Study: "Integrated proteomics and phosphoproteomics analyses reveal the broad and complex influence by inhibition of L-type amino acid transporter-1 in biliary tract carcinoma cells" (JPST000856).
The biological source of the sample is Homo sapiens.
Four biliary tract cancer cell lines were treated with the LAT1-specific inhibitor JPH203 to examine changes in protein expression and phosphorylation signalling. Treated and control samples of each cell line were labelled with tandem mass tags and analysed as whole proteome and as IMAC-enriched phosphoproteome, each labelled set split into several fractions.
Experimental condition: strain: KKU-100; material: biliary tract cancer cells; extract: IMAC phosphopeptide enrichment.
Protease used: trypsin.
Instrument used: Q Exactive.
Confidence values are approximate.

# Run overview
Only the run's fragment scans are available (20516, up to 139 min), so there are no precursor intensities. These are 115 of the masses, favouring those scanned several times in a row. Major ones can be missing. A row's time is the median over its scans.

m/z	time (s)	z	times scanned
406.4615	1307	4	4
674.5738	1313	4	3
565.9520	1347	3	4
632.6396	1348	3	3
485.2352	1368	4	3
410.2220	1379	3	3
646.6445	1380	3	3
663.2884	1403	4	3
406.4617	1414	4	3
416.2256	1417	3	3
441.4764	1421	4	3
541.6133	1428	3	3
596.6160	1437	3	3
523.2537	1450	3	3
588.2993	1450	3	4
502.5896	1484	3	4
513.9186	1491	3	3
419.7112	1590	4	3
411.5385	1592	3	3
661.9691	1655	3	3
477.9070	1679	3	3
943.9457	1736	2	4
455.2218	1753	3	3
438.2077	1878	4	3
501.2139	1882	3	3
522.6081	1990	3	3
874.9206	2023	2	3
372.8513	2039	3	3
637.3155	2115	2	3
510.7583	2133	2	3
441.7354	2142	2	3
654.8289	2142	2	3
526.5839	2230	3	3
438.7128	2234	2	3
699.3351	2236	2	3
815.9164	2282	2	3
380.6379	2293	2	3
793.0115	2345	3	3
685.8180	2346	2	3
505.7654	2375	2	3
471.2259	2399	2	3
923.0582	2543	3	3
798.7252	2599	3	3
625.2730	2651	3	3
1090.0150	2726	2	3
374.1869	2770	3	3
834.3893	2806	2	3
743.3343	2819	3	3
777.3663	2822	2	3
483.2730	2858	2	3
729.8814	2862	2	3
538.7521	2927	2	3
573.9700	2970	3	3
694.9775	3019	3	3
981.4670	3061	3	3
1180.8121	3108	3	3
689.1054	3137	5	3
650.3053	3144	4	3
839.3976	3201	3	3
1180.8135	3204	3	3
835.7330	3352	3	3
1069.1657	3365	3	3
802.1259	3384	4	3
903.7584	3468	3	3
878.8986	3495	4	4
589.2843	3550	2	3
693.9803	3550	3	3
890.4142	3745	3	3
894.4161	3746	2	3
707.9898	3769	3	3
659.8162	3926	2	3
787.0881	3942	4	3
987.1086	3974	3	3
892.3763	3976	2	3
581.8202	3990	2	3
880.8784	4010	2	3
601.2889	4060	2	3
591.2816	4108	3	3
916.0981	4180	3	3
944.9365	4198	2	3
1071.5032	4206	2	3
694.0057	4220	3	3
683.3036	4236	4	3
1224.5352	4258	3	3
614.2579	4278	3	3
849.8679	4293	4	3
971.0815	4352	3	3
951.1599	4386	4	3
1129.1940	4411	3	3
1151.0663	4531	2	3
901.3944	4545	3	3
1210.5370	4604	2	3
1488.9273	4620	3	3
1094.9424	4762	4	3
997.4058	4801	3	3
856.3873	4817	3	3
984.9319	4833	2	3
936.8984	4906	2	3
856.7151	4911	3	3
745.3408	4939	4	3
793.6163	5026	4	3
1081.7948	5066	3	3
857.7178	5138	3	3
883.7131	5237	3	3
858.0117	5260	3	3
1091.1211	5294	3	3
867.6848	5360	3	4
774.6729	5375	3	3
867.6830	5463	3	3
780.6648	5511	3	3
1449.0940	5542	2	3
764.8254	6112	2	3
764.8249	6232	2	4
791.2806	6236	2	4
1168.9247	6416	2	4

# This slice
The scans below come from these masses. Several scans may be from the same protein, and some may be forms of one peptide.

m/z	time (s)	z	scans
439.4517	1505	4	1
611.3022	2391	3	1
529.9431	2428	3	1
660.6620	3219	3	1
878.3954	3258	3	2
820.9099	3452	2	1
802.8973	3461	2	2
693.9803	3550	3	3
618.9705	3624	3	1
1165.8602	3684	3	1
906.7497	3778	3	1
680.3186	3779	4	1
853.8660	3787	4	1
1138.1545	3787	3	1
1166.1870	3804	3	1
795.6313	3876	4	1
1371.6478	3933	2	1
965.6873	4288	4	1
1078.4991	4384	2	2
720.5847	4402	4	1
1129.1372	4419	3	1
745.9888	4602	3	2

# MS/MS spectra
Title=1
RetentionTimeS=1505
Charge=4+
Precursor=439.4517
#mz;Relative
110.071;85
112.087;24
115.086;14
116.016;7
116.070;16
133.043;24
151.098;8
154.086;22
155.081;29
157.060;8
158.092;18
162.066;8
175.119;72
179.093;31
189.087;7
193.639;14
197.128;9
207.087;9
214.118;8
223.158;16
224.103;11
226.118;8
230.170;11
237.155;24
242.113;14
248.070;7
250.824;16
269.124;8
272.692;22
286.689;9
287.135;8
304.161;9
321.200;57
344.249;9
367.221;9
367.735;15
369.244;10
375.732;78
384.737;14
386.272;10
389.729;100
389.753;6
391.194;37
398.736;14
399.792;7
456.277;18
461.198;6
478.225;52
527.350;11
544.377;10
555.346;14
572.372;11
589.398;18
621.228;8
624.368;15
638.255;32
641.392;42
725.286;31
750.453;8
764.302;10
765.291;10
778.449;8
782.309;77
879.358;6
Top candidate: [+229.1629]-RSVS[+79.9663]HPGSC[+57.0215]SSER
Probability: 99%
Protein: Pleckstrin homology domain-containing family A member 3 (PLEKHA3, Q9HB20)
Ion assignments: imm(H) (110.071), imm(R-NH3) (112.087), imm(C(cam)) (133.043), PG internal (155.081), y1-NH3 (158.092), y1 (175.119), b1++ (193.639), PGS-H2O internal (224.103), cleaved tag (230.170), b2++ (237.155), PGS internal (242.113), SC[+57.0215] internal (248.070), b3++ (286.689), y2-NH3 (287.135), y2 (304.161), b4-H3PO4++ (321.200), b1 (386.272), b5-H3PO4++ (389.729), y3 (391.194), b2-NH3 (456.277), y4-NH3 (461.198), y4 (478.225), a3 (544.377), b3-NH3 (555.346), b3 (572.372), y5-NH3 (621.228), y5 (638.255), b4-H3PO4 (641.392), y6 (725.286), y7-H2O (764.302), b5-H3PO4 (778.449), y7 (782.309), y8 (879.358)

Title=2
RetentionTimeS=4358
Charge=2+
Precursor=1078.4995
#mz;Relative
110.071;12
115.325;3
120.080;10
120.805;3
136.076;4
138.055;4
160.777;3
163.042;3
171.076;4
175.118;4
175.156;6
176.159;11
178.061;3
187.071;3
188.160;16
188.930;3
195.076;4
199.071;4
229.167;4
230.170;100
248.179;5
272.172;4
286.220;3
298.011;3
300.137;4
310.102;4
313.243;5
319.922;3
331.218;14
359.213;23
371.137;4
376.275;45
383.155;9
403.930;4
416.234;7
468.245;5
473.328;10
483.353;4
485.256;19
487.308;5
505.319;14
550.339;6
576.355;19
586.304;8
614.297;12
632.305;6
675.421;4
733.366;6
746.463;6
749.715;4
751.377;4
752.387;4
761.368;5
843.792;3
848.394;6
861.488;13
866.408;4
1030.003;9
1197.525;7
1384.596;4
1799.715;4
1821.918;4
Top candidate: [+229.1629]-EGSEFSFS[+79.9663]DGEVAEK[+229.1629]
Probability: 80%
Close rivals: [+229.1629]-EGSEFS[+79.9663]FSDGEVAEK[+229.1629] 10%; [+229.1629]-EGS[+79.9663]EFSFSDGEVAEK[+229.1629] 5%
Too few site-determining ions to place the modification firmly.
Protein: Serine/threonine-protein kinase RIO2 (RIOK2, Q9BVS4)
Ion assignments, taking the likeliest candidate: imm(F) (120.080), cleaved tag (230.170), a1 (331.218), b1 (359.213), y1 (376.275), b2 (416.234), b3-H2O (485.256), y2-H2O (487.308), y2 (505.319), y3 (576.355), b4-H2O (614.297), b4 (632.305), y4 (675.421), b5-H2O (761.368), b6-H2O (848.394), y6 (861.488), b6 (866.408), b9-H3PO4 (1197.525)

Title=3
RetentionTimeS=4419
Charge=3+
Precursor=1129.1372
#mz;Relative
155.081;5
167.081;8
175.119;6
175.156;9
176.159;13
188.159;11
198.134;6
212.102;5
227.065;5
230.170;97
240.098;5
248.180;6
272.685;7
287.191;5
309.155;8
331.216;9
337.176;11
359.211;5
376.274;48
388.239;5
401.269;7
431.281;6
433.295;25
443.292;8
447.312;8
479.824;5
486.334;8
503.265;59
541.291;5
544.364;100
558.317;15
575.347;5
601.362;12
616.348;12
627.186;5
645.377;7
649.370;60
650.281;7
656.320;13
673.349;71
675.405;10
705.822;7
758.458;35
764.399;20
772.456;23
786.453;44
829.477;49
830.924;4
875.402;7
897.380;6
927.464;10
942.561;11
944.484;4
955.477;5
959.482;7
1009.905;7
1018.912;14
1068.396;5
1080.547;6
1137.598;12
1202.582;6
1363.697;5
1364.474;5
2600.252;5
Top candidate: [+229.1629]-GRDDPGQQET[+79.9663]DS[+79.9663]S[+79.9663]EDEDIIGPMPAK[+229.1629]
Probability: 90%
Protein: GPALPP motifs-containing protein 1 (GPALPP1, Q8IXQ4)
Ion assignments: cleaved tag (230.170), y3++ (272.685), b1 (287.191), b4++ (337.176), y1 (376.274), b2 (443.292), y2 (447.312), b3-NH3 (541.291), y3 (544.364), b3 (558.317), b4-NH3 (656.320), b4 (673.349), y4 (675.405), b11-H3PO4++ (705.822), y5 (772.456), y6 (829.477), y7 (942.561), b7 (955.477)

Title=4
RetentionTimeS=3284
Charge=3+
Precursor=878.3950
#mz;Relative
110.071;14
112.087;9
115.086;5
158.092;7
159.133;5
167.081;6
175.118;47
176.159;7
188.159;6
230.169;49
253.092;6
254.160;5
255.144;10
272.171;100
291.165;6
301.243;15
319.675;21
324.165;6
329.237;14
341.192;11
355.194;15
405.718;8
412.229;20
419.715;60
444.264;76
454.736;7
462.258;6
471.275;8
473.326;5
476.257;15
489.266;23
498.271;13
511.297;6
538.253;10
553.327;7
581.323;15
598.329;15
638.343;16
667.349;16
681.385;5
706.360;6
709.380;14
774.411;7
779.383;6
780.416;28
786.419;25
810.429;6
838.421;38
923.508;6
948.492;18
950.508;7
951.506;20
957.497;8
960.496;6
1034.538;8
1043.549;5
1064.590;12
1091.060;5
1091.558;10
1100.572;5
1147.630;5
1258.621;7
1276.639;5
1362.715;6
Top candidate: [+229.1629]-VDHGAEIITQS[+79.9663]PGRS[+79.9663]SVAS[+79.9663]PR
Probability: 80%
Close rivals: [+229.1629]-VDHGAEIITQS[+79.9663]PGRSS[+79.9663]VAS[+79.9663]PR 5%; [+229.1629]-VDHGAEIIT[+79.9663]QSPGRS[+79.9663]SVAS[+79.9663]PR 5%; [+229.1629]-VDHGAEIIT[+79.9663]QS[+79.9663]PGRSSVAS[+79.9663]PR 5%
Too few site-determining ions to place the modification firmly.
Protein: Microtubule-associated protein 2 (MAP2, P11137)
Ion assignments, taking the likeliest candidate: imm(H) (110.071), imm(R-NH3) (112.087), y1-NH3 (158.092), y1 (175.118), cleaved tag (230.169), DH internal (253.092), y2-H2O (254.160), y2-NH3 (255.144), y2 (272.171), b3++ (291.165), a1 (301.243), b4++ (319.675), b1 (329.237), y3-H3PO4 (341.192), b5++ (355.194), y4-H3PO4 (412.229), b6++ (419.715), b2 (444.264), b7++ (476.257), y5-H3PO4 (511.297), y10-H3PO4++ (538.253), a3 (553.327), b3 (581.323), y6-H3PO4 (598.329), b4 (638.343), a5 (681.385), b5 (709.380), b12++ (779.383), a6 (810.429), b6 (838.421), a7 (923.508), b7 (951.506), b8 (1064.590), b9-H2O (1147.630), b11-H3PO4 (1362.715)

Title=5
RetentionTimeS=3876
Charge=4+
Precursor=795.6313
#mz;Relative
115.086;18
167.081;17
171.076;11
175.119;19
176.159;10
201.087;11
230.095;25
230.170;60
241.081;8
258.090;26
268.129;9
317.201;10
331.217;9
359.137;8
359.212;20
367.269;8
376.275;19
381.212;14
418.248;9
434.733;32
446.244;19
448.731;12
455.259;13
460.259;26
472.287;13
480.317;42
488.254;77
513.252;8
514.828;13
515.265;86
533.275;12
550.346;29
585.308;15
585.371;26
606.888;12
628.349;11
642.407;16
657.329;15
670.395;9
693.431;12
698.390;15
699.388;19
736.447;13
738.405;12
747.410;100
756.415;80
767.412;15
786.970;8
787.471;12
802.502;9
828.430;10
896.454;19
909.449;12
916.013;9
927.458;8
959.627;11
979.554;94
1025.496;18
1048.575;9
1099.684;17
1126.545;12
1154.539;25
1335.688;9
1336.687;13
Top candidate: [+229.1629]-EEPLS[+79.9663]EEEPC[+57.0215]TSTAIAS[+79.9663]PEK[+229.1629]K[+229.1629]
Probability: 99%
Protein: Nucleolar protein 58 (NOP58, Q9Y2X3)
Ion assignments: cleaved tag (230.170), a1 (331.217), PC[+57.0215]T internal (359.137), b1 (359.212), y2++ (367.269), y1 (376.275), a2 (460.259), y4++ (480.317), b2 (488.254), y5-H3PO4++ (514.828), y6-H3PO4++ (550.346), b3 (585.308), y7-H3PO4++ (606.888), y8-H3PO4++ (642.407), a4 (670.395), b4 (698.390), y10-H3PO4++ (736.447), b5-H3PO4 (767.412), y11-H3PO4++ (786.970), y11-H3PO4++ isotope (787.471), b6-H3PO4 (896.454), y4 (959.627), b7-H3PO4 (1025.496), y6-H3PO4 (1099.684), b8-H3PO4 (1154.539)

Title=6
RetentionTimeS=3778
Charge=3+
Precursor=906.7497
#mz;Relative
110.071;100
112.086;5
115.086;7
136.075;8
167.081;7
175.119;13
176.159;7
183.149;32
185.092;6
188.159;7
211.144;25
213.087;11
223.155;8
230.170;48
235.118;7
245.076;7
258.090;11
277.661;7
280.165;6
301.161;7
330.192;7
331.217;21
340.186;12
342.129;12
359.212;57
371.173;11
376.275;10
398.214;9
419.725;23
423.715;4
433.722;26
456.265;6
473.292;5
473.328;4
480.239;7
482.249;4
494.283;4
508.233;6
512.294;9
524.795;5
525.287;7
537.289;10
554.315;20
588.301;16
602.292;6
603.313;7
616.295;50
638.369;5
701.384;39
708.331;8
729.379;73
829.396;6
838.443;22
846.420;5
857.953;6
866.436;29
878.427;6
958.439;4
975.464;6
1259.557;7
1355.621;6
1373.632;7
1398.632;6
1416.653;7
Top candidate: [+229.1629]-EPC[+57.0215]LHPLEPDEVEYEPRGS[+79.9663]R
Probability: 99%
Protein: Leucyl-cystinyl aminopeptidase (LNPEP, Q9UIQ6)
Ion assignments: imm(H) (110.071), imm(R-NH3) (112.086), imm(Y) (136.075), y1 (175.119), PL-CO internal (183.149), PD-CO internal (185.092), PL internal (211.144), PD internal (213.087), cleaved tag (230.170), HP internal (235.118), DE internal (245.076), PC[+57.0215] internal (258.090), y5-H3PO4++ (277.661), y3-H3PO4 (301.161), a1 (331.217), PLE internal (340.186), EPD internal (342.129), b1 (359.212), PC[+57.0215]L internal (371.173), y7-H3PO4++ (423.715), b5++ (433.722), b2 (456.265), b6++ (482.249), PC[+57.0215]LH internal (508.233), y5-H3PO4 (554.315), a3 (588.301), y10-H3PO4++ (602.292), b8++ (603.313), b3 (616.295), a4 (701.384), y12-H3PO4++ (708.331), b4 (729.379), y14-H3PO4++ (829.396), a5 (838.443), y7-H3PO4 (846.420), b5 (866.436), y8-H3PO4 (975.464)

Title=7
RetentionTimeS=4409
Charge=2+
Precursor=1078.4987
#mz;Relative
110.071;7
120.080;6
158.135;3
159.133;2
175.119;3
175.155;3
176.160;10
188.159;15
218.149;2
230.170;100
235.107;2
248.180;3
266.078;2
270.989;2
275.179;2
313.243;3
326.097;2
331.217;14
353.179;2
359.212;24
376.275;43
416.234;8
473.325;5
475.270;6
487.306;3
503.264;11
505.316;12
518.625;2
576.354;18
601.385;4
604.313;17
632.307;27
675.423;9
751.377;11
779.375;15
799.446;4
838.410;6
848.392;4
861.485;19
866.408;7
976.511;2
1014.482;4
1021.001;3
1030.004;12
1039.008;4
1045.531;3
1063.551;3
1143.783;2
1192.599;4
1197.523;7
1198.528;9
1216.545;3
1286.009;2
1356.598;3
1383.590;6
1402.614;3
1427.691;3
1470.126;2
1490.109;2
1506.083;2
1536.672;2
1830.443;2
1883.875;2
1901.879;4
Top candidate: [+229.1629]-EGSEFSFS[+79.9663]DGEVAEK[+229.1629]
Probability: 95%
Close rivals: [+229.1629]-EGSEFS[+79.9663]FSDGEVAEK[+229.1629] 5%
Too few site-determining ions to place the modification firmly.
Protein: Serine/threonine-protein kinase RIO2 (RIOK2, Q9BVS4)
Ion assignments, taking the likeliest candidate: imm(F) (120.080), cleaved tag (230.170), FS internal (235.107), a1 (331.217), b1 (359.212), y1 (376.275), b2 (416.234), a3 (475.270), y2-H2O (487.306), b3 (503.264), y2 (505.316), y3 (576.354), a4 (604.313), b4 (632.307), y4 (675.423), a5 (751.377), b5 (779.375), a6 (838.410), b6-H2O (848.392), y6 (861.485), b6 (866.408), y7 (976.511), y8-H3PO4 (1045.531), y9-H3PO4 (1192.599), b9-H3PO4 (1197.523), b9-H3PO4 isotope (1198.528), b11-H3PO4 (1383.590)

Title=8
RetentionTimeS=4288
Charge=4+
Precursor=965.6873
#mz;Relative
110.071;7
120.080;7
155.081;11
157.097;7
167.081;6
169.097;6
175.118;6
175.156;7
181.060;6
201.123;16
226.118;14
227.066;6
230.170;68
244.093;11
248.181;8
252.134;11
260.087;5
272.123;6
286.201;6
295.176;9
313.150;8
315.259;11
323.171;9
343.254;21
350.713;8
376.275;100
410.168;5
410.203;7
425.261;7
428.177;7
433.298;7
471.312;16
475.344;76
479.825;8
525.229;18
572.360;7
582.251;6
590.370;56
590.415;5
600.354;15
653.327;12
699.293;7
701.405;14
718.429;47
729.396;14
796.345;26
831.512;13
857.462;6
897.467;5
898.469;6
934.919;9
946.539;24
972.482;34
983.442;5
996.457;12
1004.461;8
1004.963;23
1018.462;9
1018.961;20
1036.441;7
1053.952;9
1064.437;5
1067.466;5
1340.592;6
Top candidate: [+229.1629]-LQEEQDGGS[+79.9663]S[+79.9663]DEDRAGPAPPGASDGVDIQDVK[+229.1629] isolated at M+2
Probability: 50%
Close rivals: [+229.1629]-LQEEQDGGS[+79.9663]SDEDRAGPAPPGAS[+79.9663]DGVDIQDVK[+229.1629] isolated at M+2 25%; [+229.1629]-LQEEQDGGSS[+79.9663]DEDRAGPAPPGAS[+79.9663]DGVDIQDVK[+229.1629] isolated at M+2 15%
Too few site-determining ions to place the modification firmly.
Protein: Probable ATP-dependent RNA helicase DHX34 (DHX34, Q14147)
Ion assignments, taking the likeliest candidate: GP internal (155.081), GV internal (157.097), PA internal (169.097), AGP internal (226.118), cleaved tag (230.170), QD internal (244.093), PPG internal (252.134), SDG internal (260.087), DGV internal (272.123), PGAS internal (313.150), a1 (315.259), GPAP internal (323.171), b1 (343.254), y4-H2O++ (350.713), y1 (376.275), PPGAS internal (410.203), PGASD internal (428.177), b2 (471.312), y2 (475.344), PPGASD internal (525.229), a3 (572.360), y3 (590.370), b3 (600.354), y4-NH3 (701.405), y4 (718.429), b4 (729.396), y5 (831.512), b5 (857.462), y6 (946.539), b6 (972.482)

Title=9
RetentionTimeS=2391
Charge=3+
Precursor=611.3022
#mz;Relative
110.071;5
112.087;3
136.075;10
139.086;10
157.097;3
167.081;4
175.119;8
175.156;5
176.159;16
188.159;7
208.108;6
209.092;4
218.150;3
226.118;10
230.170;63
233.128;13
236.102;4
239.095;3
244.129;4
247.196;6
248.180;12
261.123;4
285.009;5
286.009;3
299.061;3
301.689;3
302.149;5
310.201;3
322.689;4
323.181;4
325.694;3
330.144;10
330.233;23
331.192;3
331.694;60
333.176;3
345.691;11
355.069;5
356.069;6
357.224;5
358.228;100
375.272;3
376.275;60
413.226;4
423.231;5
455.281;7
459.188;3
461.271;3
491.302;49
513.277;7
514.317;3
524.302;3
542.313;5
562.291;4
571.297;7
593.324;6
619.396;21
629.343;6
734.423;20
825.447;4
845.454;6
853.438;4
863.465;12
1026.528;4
Top candidate: none found

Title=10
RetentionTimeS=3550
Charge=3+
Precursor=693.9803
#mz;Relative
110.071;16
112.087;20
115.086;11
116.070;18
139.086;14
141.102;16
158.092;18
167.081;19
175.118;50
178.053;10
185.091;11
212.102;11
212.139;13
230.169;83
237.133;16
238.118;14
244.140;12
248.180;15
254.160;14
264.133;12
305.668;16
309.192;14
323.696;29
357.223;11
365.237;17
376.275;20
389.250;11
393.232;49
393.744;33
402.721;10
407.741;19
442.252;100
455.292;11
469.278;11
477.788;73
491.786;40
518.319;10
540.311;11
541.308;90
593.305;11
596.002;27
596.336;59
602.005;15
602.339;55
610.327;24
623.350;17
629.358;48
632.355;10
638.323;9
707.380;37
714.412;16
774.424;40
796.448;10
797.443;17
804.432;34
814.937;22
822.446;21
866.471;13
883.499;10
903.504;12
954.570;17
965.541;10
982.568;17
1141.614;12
Top candidate: [+229.1629]-YPRPAS[+79.9663]VPPS[+79.9663]PSLS[+79.9663]R
Probability: 85%
Close rivals: [+229.1629]-YPRPAS[+79.9663]VPPS[+79.9663]PS[+79.9663]LSR 5%; [+229.1629]-YPRPAS[+79.9663]VPPSPS[+79.9663]LS[+79.9663]R 5%
Too few site-determining ions to place the modification firmly.
Protein: Glycogen [starch] synthase, muscle (GYS1, P13807)
Ion assignments, taking the likeliest candidate: imm(R-NH3) (112.087), y1-NH3 (158.092), y1 (175.118), cleaved tag (230.169), y2-H3PO4 (244.140), b3++ (323.696), y3-H3PO4 (357.223), a1 (365.237), b1 (393.232), b5++ (407.741), b6-H3PO4++ (442.252), b7-H3PO4++ (491.786), b8-H3PO4++ (540.311), y5-H3PO4 (541.308), b3-NH3 (629.358), b5-NH3 (797.443), b6-H3PO4 (883.499), b7-H3PO4 (982.568)

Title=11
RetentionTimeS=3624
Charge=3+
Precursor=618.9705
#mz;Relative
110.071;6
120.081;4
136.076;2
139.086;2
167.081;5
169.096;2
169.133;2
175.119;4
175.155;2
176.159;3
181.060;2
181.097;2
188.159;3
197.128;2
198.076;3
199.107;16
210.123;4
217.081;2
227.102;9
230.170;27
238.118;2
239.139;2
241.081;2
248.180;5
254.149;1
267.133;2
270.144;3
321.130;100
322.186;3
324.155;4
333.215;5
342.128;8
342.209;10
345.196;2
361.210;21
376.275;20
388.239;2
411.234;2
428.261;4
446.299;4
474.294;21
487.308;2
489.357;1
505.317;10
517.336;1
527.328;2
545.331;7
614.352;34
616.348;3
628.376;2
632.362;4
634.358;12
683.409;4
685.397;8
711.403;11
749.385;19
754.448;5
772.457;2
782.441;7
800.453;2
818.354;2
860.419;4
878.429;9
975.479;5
Top candidate: [+229.1629]-MLAS[+79.9663]PAPEDEEK[+229.1629]
Probability: 99%
Protein: TBC1 domain family member 16 (TBC1D16, Q8TBP0)
Ion assignments: PA internal (169.096), PE-CO internal (199.107), PE internal (227.102), cleaved tag (230.170), a1 (333.215), PED internal (342.128), b1 (361.210), y1 (376.275), a2 (446.299), b2 (474.294), y2-H2O (487.308), y2 (505.317), a3 (517.336), b3 (545.331), b4-H3PO4 (614.352), y3-H2O (616.348), y3 (634.358), b5-H3PO4 (711.403), y4 (749.385), b6-H3PO4 (782.441), y5-H2O (860.419), y5 (878.429), y6 (975.479)

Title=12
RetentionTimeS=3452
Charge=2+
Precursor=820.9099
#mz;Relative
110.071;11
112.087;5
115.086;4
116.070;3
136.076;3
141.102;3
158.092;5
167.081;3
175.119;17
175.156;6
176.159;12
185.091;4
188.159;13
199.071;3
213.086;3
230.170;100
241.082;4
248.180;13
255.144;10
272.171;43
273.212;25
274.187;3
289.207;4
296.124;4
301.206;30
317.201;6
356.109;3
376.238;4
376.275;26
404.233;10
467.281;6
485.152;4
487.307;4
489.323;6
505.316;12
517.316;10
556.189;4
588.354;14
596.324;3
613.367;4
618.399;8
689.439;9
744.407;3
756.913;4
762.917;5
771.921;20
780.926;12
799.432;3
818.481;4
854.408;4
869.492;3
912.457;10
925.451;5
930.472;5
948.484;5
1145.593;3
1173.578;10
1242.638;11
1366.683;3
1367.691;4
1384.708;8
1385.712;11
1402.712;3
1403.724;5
Top candidate: [+229.1629]-APS[+79.9663]EEEALEK[+229.1629]
Probability: 99%
Protein: Probable ATP-dependent RNA helicase DHX34 (DHX34, Q14147)
Ion assignments: cleaved tag (230.170), a1 (273.212), b1 (301.206), y1 (376.275), b3-H3PO4 (467.281), y2-H2O (487.307), y2 (505.316), b4-H3PO4 (596.324), y3 (618.399), y4 (689.439), prec-H3PO4++ (771.921), y5 (818.481), b6-H3PO4 (854.408), b7-H3PO4 (925.451), y8-H3PO4 (1145.593), y9-H3PO4 (1242.638)

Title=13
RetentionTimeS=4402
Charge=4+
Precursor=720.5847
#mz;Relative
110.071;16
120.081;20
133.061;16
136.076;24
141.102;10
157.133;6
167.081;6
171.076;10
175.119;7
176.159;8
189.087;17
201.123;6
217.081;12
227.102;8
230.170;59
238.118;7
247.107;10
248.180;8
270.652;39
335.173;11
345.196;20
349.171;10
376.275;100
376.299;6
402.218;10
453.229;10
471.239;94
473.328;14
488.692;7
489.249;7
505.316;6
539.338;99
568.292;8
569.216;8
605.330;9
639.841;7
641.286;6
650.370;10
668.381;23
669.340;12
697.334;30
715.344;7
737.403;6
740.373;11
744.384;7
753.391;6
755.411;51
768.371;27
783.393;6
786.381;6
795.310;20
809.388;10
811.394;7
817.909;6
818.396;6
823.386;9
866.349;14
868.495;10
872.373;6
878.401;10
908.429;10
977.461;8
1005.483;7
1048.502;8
Top candidate: [+229.1629]-DGS[+79.9663]PEAPAS[+79.9663]PEREEVALSEYK[+229.1629]
Probability: 99%
Protein: Microtubule-associated protein 2 (MAP2, P11137)
Ion assignments: imm(Y) (136.076), SE-CO internal (189.087), LS internal (201.123), SE internal (217.081), PE internal (227.102), cleaved tag (230.170), b1 (345.196), y1 (376.275), b2 (402.218), b3-H3PO4 (471.239), y2 (539.338), b4-H3PO4 (568.292), b3 (569.216), y9-H2O++ (639.841), PEREE internal (641.286), y3-H2O (650.370), y3 (668.381), b5-H3PO4 (697.334), y4-H2O (737.403), y4 (755.411), b6-H3PO4 (768.371), b5 (795.310), b6 (866.349), y5 (868.495), b14-H3PO4++ (872.373)

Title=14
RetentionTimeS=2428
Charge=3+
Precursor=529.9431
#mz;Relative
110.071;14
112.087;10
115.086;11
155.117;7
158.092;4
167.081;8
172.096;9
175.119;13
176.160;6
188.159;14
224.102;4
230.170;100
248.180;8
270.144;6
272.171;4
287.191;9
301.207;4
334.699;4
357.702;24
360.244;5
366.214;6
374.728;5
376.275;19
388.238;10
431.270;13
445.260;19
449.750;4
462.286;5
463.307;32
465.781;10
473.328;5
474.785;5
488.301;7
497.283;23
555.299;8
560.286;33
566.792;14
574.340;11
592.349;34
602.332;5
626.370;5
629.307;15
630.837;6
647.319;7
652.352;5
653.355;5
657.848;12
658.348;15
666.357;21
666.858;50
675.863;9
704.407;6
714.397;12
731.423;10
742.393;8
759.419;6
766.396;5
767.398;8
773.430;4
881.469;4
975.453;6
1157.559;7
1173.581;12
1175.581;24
Top candidate: [+229.1629]-GTGDS[+79.9663]LRESK[+229.1629]
Probability: 99%
Protein: Serine/arginine-rich splicing factor 11 (SRSF11, Q05519)
Ion assignments: imm(R-NH3) (112.087), cleaved tag (230.170), b1 (287.191), a2 (360.244), y4-NH3++ (366.214), y4++ (374.728), y1 (376.275), b2 (388.238), y5++ (431.270), b3 (445.260), b7-H3PO4++ (449.750), y2 (463.307), y6-H3PO4++ (465.781), prec-H3PO4+++ (497.283), b4 (560.286), y3-H2O (574.340), y3 (592.349), y9-H3PO4++ (602.332), b5-H3PO4 (629.307), y4-NH3 (731.423), b6-H3PO4 (742.393)

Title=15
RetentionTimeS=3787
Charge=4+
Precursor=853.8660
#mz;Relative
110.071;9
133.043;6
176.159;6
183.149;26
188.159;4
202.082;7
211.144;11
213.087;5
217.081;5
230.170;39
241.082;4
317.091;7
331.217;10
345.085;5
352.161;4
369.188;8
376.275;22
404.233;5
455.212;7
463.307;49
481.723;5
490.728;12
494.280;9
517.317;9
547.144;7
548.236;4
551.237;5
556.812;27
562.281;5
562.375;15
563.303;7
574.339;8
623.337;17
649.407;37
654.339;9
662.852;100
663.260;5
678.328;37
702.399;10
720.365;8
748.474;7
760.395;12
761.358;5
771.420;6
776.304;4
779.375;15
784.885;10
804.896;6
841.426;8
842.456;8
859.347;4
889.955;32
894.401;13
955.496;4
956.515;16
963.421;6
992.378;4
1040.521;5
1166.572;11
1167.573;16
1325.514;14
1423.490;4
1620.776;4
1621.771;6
Top candidate: [+229.1629]-TYS[+79.9663]DTDSC[+57.0215]S[+79.9663]DIPLEDPDRPVHC[+57.0215]SK[+229.1629]
Probability: 65%
Close rivals: [+229.1629]-TYS[+79.9663]DTDS[+79.9663]C[+57.0215]SDIPLEDPDRPVHC[+57.0215]SK[+229.1629] 30%
Too few site-determining ions to place the modification firmly.
Protein: Pleckstrin homology domain-containing family A member 3 (PLEKHA3, Q9HB20)
Ion assignments, taking the likeliest candidate: imm(H) (110.071), imm(C(cam)) (133.043), IP-CO internal (183.149), IP internal (211.144), DP internal (213.087), DT internal (217.081), cleaved tag (230.170), b1 (331.217), PDR internal (369.188), y1 (376.275), PLED internal (455.212), y2 (463.307), b2 (494.280), YS[+79.9663]DT internal (547.144), y7++ (556.812), b3-H3PO4 (563.303), y3 (623.337), y9-NH3++ (654.339), y9++ (662.852), b4-H3PO4 (678.328), y10++ (720.365), y4 (760.395), b4 (776.304), b5-H3PO4 (779.375), y11++ (784.885), y12++ (841.426), b5-H2O (859.347), y13++ (889.955), b6-H3PO4 (894.401), y6 (956.515), b6 (992.378), b10-H3PO4 (1423.490)

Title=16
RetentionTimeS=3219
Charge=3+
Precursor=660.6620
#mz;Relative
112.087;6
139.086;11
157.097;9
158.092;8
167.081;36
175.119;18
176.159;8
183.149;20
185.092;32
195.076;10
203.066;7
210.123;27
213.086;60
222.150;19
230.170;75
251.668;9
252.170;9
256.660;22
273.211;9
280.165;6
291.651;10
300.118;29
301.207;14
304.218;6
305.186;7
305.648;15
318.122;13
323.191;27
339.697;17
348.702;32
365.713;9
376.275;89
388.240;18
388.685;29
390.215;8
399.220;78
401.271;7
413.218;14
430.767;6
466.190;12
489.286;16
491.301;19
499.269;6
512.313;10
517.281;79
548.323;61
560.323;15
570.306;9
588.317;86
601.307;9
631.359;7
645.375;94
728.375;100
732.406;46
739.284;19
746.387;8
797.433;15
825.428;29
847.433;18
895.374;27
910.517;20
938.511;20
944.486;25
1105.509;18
Top candidate: [+229.1629]-ASEAAS[+79.9663]PLPDSPGDK[+229.1629]
Probability: 99%
Protein: Tensin-3 (TNS3, Q68CZ2)
Ion assignments: SP-CO internal (157.097), SP-H2O internal (167.081), SP internal (185.092), DS internal (203.066), PD internal (213.086), cleaved tag (230.170), a1 (273.211), PDS internal (300.118), b1 (301.207), y4++ (323.191), y1 (376.275), b2 (388.240), a3 (489.286), y2 (491.301), b3-H2O (499.269), b3 (517.281), y3 (548.323), a4 (560.323), b4-H2O (570.306), b4 (588.317), y4 (645.375), b6-H3PO4 (728.375), y5 (732.406), b7-H3PO4 (825.428), y6 (847.433), b8-H3PO4 (938.511), y7 (944.486)

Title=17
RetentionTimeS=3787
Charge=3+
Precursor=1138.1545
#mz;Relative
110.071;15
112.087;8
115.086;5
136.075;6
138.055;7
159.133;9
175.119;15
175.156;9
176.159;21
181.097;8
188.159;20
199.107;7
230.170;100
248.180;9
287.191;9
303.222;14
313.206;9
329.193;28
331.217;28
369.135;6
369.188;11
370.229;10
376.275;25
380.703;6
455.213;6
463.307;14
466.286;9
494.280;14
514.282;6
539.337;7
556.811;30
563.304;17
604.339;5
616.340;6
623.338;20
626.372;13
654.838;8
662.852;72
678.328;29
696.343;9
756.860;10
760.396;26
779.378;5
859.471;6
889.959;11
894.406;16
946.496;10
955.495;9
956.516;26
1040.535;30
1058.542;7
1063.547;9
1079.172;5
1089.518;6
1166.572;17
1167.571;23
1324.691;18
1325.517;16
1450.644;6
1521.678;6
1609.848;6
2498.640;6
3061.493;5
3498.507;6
Top candidate: [+229.1629]-TYSDT[+79.9663]DS[+79.9663]C[+57.0215]SDIPLEDPDRPVHC[+57.0215]SK[+229.1629]
Probability: 35%
Close rivals: [+229.1629]-TYSDT[+79.9663]DSC[+57.0215]S[+79.9663]DIPLEDPDRPVHC[+57.0215]SK[+229.1629] 35%; [+229.1629]-TYS[+79.9663]DTDS[+79.9663]C[+57.0215]SDIPLEDPDRPVHC[+57.0215]SK[+229.1629] 15%; [+229.1629]-TYS[+79.9663]DTDSC[+57.0215]S[+79.9663]DIPLEDPDRPVHC[+57.0215]SK[+229.1629] 10%
Too few site-determining ions to place the modification firmly.
Protein: Pleckstrin homology domain-containing family A member 3 (PLEKHA3, Q9HB20)
Ion assignments, taking the likeliest candidate: imm(H) (110.071), imm(R-NH3) (112.087), imm(Y) (136.075), cleaved tag (230.170), a1 (303.222), b1 (331.217), PDR internal (369.188), y1 (376.275), y4++ (380.703), PLED internal (455.213), y2 (463.307), a2 (466.286), b2 (494.280), y7++ (556.811), b3-H2O (563.304), y3 (623.338), y9++ (662.852), b4-H2O (678.328), b4 (696.343), y4 (760.396), b5-H3PO4 (779.378), y5 (859.471), y13++ (889.959), b6-H3PO4 (894.406), y14++ (946.496), y6 (956.516), y9 (1324.691)

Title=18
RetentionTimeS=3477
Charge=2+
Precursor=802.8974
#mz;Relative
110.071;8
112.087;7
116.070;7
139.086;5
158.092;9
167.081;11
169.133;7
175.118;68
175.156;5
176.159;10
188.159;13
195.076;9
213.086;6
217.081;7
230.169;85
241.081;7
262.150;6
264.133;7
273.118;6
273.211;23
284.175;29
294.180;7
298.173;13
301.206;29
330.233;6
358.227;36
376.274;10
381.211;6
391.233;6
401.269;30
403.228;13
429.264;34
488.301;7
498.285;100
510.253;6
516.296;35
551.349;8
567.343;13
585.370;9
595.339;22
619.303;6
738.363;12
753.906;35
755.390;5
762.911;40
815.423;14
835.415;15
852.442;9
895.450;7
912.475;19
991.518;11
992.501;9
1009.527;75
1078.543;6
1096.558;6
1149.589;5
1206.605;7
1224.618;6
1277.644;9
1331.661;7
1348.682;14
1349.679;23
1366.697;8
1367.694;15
Top candidate: [+229.1629]-AGAS[+79.9663]PPPVSELDR
Probability: 99%
Protein: Transmembrane protein 160 (TMEM160, Q9NX00)
Ion assignments: imm(R-NH3) (112.087), y1-NH3 (158.092), y1 (175.118), SE internal (217.081), cleaved tag (230.169), y2-NH3 (273.118), a1 (273.211), PPV internal (294.180), b1 (301.206), a2 (330.233), b2 (358.227), PPVS internal (381.211), PPPV internal (391.233), a3 (401.269), y3 (403.228), b3 (429.264), b4-H3PO4 (498.285), PPVSE internal (510.253), b5-H3PO4 (595.339), y5 (619.303), prec-H3PO4++ (753.906), y7 (815.423), y8-NH3 (895.450), y8 (912.475), y9-H2O (991.518), y9-NH3 (992.501), y9 (1009.527), y10-H3PO4 (1078.543), y11-H3PO4 (1149.589), y12-H3PO4 (1206.605)

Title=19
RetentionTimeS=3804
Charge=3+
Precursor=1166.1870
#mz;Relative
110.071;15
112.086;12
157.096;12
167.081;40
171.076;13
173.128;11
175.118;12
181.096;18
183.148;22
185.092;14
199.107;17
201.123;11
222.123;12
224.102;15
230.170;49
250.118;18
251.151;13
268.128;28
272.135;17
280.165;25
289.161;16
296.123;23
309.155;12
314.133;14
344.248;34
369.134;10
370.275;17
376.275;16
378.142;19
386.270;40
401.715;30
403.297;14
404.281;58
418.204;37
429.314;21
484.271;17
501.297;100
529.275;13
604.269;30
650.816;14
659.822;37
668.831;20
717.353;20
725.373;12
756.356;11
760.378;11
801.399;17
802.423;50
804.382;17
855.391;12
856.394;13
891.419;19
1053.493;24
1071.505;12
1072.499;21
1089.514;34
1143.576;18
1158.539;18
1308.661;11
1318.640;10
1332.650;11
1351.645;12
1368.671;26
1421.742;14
Top candidate: [+229.1629]-RNS[+79.9663]VDTATSSSLSTPSEPLS[+79.9663]PTSSLGEERN isolated at M+1
Probability: 30%
Close rivals: [+229.1629]-RNSVDTATSSSLST[+79.9663]PSEPLS[+79.9663]PTSSLGEERN isolated at M+1 20%; [+229.1629]-RNSVDTATSSSLS[+79.9663]TPSEPLS[+79.9663]PTSSLGEERN isolated at M+1 10%; [+229.1629]-RNSVDTATSSSLSTPS[+79.9663]EPLS[+79.9663]PTSSLGEERN isolated at M+1 10%
Too few site-determining ions to place the modification firmly.
Protein: Glycogen [starch] synthase, muscle (GYS1, P13807), if the peptide is right
Ion assignments, taking the likeliest candidate: imm(R-NH3) (112.086), cleaved tag (230.170), y2-NH3 (272.135), y2 (289.161), PSE-H2O internal (296.123), PSE internal (314.133), PLS[+79.9663] internal (378.142), b1 (386.270), y3 (418.204), y5 (604.269), y6 (717.353), b12-NH3++ (756.356), y7 (804.382), y8 (891.419), b7 (1053.493), y10-H2O (1071.505), y10-NH3 (1072.499), y10 (1089.514), y11-H3PO4 (1158.539), y13-H3PO4 (1368.671)

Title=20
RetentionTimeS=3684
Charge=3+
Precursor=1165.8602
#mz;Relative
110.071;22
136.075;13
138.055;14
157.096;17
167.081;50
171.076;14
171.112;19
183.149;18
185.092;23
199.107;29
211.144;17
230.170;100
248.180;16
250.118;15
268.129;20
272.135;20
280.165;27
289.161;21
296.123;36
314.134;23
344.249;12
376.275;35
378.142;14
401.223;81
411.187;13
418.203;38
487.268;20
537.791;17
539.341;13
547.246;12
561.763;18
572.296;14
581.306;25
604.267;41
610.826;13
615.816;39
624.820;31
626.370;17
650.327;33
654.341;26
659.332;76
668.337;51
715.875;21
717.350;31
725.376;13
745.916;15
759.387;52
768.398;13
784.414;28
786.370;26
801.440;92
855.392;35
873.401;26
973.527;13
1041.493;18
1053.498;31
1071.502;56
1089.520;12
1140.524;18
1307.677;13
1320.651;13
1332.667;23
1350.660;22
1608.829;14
Top candidate: [+229.1629]-RNSVDTATSSSLSTPSEPLS[+79.9663]PTSS[+79.9663]LGEERN
Probability: 25%
Close rivals: [+229.1629]-RNSVDTATSSS[+79.9663]LSTPSEPLSPTSS[+79.9663]LGEERN 20%; [+229.1629]-RNSVDTATSS[+79.9663]SLSTPSEPLSPTSS[+79.9663]LGEERN 10%; [+229.1629]-RNSVDTATSSSLS[+79.9663]TPSEPLSPTSS[+79.9663]LGEERN 10%
Too few site-determining ions to place the modification firmly.
Protein: Glycogen [starch] synthase, muscle (GYS1, P13807), if the peptide is right
Ion assignments, taking the likeliest candidate: PS-CO internal (157.096), PS-H2O internal (167.081), LG internal (171.112), PL-CO internal (183.149), PS internal (185.092), TP internal (199.107), PL internal (211.144), cleaved tag (230.170), y2-NH3 (272.135), y2 (289.161), PSE-H2O internal (296.123), PSE internal (314.134), PLS[+79.9663] internal (378.142), b5++ (401.223), PSEP internal (411.187), y3 (418.203), b7++ (487.268), b8++ (537.791), y4 (547.246), b9-H2O++ (572.296), b9++ (581.306), y5 (604.267), b10-H2O++ (615.816), b10++ (624.820), b11-H2O++ (659.332), b11++ (668.337), b12-H2O++ (715.875), y6 (717.350), b13-H2O++ (759.387), b13++ (768.398), b5-NH3 (784.414), y7-H3PO4 (786.370), b5 (801.440), y8-H3PO4 (873.401), b7 (973.527), y10-H3PO4 (1071.502)

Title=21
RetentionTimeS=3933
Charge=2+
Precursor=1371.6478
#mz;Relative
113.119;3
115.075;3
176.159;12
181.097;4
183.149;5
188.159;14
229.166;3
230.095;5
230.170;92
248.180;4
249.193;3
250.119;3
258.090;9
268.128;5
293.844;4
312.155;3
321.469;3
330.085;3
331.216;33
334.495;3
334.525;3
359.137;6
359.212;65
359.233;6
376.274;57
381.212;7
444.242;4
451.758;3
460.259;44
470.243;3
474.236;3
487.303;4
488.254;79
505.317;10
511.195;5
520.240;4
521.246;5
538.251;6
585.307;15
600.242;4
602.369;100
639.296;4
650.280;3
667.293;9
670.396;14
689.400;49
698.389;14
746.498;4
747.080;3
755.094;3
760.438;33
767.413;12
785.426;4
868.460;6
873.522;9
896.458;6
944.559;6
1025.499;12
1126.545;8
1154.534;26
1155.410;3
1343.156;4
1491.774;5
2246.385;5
Top candidate: [+229.1629]-EEPLSEEEPC[+57.0215]TS[+79.9663]TAIASPEK[+229.1629]
Probability: 30%
Close rivals: [+229.1629]-EEPLS[+79.9663]EEEPC[+57.0215]TSTAIASPEK[+229.1629] 25%; [+229.1629]-EEPLSEEEPC[+57.0215]TST[+79.9663]AIASPEK[+229.1629] 25%; [+229.1629]-EEPLSEEEPC[+57.0215]T[+79.9663]STAIASPEK[+229.1629] 20%
Too few site-determining ions to place the modification firmly.
Protein: Nucleolar protein 58 (NOP58, Q9Y2X3)
Ion assignments, taking the likeliest candidate: PC[+57.0215]-CO internal (230.095), cleaved tag (230.170), PC[+57.0215] internal (258.090), a1 (331.216), PC[+57.0215]T internal (359.137), b1 (359.212), y1 (376.274), a2 (460.259), b2-H2O (470.243), y2-H2O (487.303), b2 (488.254), y2 (505.317), b3 (585.307), y3 (602.369), a4 (670.396), y4 (689.400), b4 (698.389), y5 (760.438), b5-H2O (767.413), b5 (785.426), y6 (873.522), b6-H2O (896.458), y7 (944.559), b7-H2O (1025.499), b8-H2O (1154.534)

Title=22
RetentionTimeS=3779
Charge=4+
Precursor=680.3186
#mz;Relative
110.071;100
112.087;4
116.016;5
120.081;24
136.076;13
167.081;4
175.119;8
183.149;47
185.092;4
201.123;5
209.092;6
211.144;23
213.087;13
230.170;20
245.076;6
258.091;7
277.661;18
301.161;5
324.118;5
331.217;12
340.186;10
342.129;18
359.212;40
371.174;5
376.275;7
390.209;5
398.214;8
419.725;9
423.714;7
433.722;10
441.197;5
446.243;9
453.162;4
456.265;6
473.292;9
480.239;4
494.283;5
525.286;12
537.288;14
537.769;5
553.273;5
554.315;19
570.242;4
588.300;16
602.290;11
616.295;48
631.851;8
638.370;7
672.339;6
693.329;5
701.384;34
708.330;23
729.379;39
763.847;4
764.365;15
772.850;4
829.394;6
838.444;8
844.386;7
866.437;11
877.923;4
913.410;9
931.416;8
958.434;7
The same neutral mass as scan 6, in a different charge state and at about the same time. Recurring here: that scan's b1, b2, b3, b4, b5, b5++ and y1.
Top candidate: [+229.1629]-EPC[+57.0215]LHPLEPDEVEYEPRGS[+79.9663]R
Probability: 95%
Protein: Leucyl-cystinyl aminopeptidase (LNPEP, Q9UIQ6)
Ion assignments: imm(H) (110.071), imm(R-NH3) (112.087), imm(Y) (136.076), y1 (175.119), PL-CO internal (183.149), PD-CO internal (185.092), PL internal (211.144), PD internal (213.087), cleaved tag (230.170), DE internal (245.076), PC[+57.0215] internal (258.091), y5-H3PO4++ (277.661), y3-H3PO4 (301.161), EPD-H2O internal (324.118), a1 (331.217), PLE internal (340.186), EPD internal (342.129), b1 (359.212), PC[+57.0215]L internal (371.174), y7-H3PO4++ (423.714), b5++ (433.722), PDEV internal (441.197), b2 (456.265), y9-H3PO4++ (537.769), y5-H3PO4 (554.315), PDEVE internal (570.242), a3 (588.300), y10-H3PO4++ (602.290), b3 (616.295), a4 (701.384), y12-H3PO4++ (708.330), b4 (729.379), y13-H3PO4++ (772.850), y14-H3PO4++ (829.394), a5 (838.444), b5 (866.437), y15-H3PO4++ (877.923)

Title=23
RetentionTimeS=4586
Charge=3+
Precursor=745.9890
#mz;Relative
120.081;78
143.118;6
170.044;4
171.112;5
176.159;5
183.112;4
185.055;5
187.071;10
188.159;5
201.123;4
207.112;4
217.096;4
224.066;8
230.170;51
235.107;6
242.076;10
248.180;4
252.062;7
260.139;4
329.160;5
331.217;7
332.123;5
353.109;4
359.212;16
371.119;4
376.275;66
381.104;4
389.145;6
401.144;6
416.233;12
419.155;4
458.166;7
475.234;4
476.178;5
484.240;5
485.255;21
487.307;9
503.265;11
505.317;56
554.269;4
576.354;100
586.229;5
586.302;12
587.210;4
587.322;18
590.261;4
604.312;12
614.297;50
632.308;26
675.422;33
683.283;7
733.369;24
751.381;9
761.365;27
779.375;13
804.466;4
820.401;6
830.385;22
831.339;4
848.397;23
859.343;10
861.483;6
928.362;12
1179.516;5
Against scan 7, this peptide measures about 79.96 Da heavier. Shared peaks include that scan's b3, b4, b5, y1, y2, y3, y4 and y6.
Top candidate: [+229.1629]-EGSEFS[+79.9663]FS[+79.9663]DGEVAEK[+229.1629]
Probability: 95%
Protein: Serine/threonine-protein kinase RIO2 (RIOK2, Q9BVS4)
Ion assignments: imm(F) (120.081), VA-CO internal (143.118), VA internal (171.112), GE internal (187.071), cleaved tag (230.170), a1 (331.217), b1 (359.212), y1 (376.275), b2 (416.233), b3-H2O (485.255), y2-H2O (487.307), b3 (503.265), y2 (505.317), y3 (576.354), a4 (604.312), b4-H2O (614.297), b4 (632.308), y4 (675.422), a5 (751.381), b5-H2O (761.365), b5 (779.375), y5 (804.466), b6-H3PO4 (848.397), y6 (861.483), b6-H2O (928.362)

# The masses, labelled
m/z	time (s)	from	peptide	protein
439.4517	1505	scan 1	[+229.1629]-RSVS[+79.9663]HPGSC[+57.0215]SSER	PLEKHA3
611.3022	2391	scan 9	no label	-
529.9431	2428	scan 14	[+229.1629]-GTGDS[+79.9663]LRESK[+229.1629]	SRSF11
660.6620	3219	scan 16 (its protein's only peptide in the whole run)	[+229.1629]-ASEAAS[+79.9663]PLPDSPGDK[+229.1629]	TNS3 (rests on one peptide)
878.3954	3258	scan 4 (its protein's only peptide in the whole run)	[+229.1629]-VDHGAEIITQS[+79.9663]PGRS[+79.9663]SVAS[+79.9663]PR (site uncertain)	MAP2 (rests on one peptide)
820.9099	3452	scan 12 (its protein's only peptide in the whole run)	[+229.1629]-APS[+79.9663]EEEALEK[+229.1629]	DHX34 (rests on one peptide)
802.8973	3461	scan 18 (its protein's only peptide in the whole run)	[+229.1629]-AGAS[+79.9663]PPPVSELDR	TMEM160 (rests on one peptide)
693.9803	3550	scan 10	[+229.1629]-YPRPAS[+79.9663]VPPS[+79.9663]PSLS[+79.9663]R (site uncertain)	GYS1
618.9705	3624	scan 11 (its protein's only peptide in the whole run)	[+229.1629]-MLAS[+79.9663]PAPEDEEK[+229.1629]	TBC1D16 (rests on one peptide)
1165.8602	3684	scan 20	[+229.1629]-RNSVDTATSSSLSTPSEPLS[+79.9663]PTSS[+79.9663]LGEERN (only a guess)	GYS1, if the peptide is right
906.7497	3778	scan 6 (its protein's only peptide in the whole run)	[+229.1629]-EPC[+57.0215]LHPLEPDEVEYEPRGS[+79.9663]R	LNPEP (rests on one peptide)
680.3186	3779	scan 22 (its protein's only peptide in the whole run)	[+229.1629]-EPC[+57.0215]LHPLEPDEVEYEPRGS[+79.9663]R	LNPEP (rests on one peptide)
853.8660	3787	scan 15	[+229.1629]-TYS[+79.9663]DTDSC[+57.0215]S[+79.9663]DIPLEDPDRPVHC[+57.0215]SK[+229.1629] (site uncertain)	PLEKHA3
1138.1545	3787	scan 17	[+229.1629]-TYSDT[+79.9663]DS[+79.9663]C[+57.0215]SDIPLEDPDRPVHC[+57.0215]SK[+229.1629] (site uncertain)	PLEKHA3
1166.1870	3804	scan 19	[+229.1629]-RNS[+79.9663]VDTATSSSLSTPSEPLS[+79.9663]PTSSLGEERN isolated at M+1 (only a guess)	GYS1, if the peptide is right
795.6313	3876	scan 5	[+229.1629]-EEPLS[+79.9663]EEEPC[+57.0215]TSTAIAS[+79.9663]PEK[+229.1629]K[+229.1629]	NOP58
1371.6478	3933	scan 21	[+229.1629]-EEPLSEEEPC[+57.0215]TS[+79.9663]TAIASPEK[+229.1629] (site uncertain)	NOP58
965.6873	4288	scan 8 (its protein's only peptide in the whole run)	[+229.1629]-LQEEQDGGS[+79.9663]S[+79.9663]DEDRAGPAPPGASDGVDIQDVK[+229.1629] isolated at M+2 (site uncertain)	DHX34 (rests on one peptide)
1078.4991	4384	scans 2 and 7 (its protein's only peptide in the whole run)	[+229.1629]-EGSEFSFS[+79.9663]DGEVAEK[+229.1629] (site uncertain)	RIOK2 (rests on one peptide)
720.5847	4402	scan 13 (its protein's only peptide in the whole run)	[+229.1629]-DGS[+79.9663]PEAPAS[+79.9663]PEREEVALSEYK[+229.1629]	MAP2 (rests on one peptide)
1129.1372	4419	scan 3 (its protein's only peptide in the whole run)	[+229.1629]-GRDDPGQQET[+79.9663]DS[+79.9663]S[+79.9663]EDEDIIGPMPAK[+229.1629]	GPALPP1 (rests on one peptide)
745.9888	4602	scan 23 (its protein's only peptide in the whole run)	[+229.1629]-EGSEFS[+79.9663]FS[+79.9663]DGEVAEK[+229.1629]	RIOK2 (rests on one peptide)

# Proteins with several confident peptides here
- Scans 1, 15 and 17: 2 peptides of Pleckstrin homology domain-containing family A member 3 (PLEKHA3, Q9HB20). These scans cover residues 208-220 and 242-265 of its 300 residues.
- Scans 4 and 13: 2 peptides of Microtubule-associated protein 2 (MAP2, P11137). These scans cover residues 1345-1365 and 1772-1792 of its 1827 residues.
- Scans 5 and 21: 2 peptides of Nucleolar protein 58 (NOP58, Q9Y2X3). These scans cover residues 498-518 of its 529 residues.
- Scans 8 and 12: 2 peptides of Probable ATP-dependent RNA helicase DHX34 (DHX34, Q14147). These scans cover residues 18-27 and 741-772 of its 1143 residues.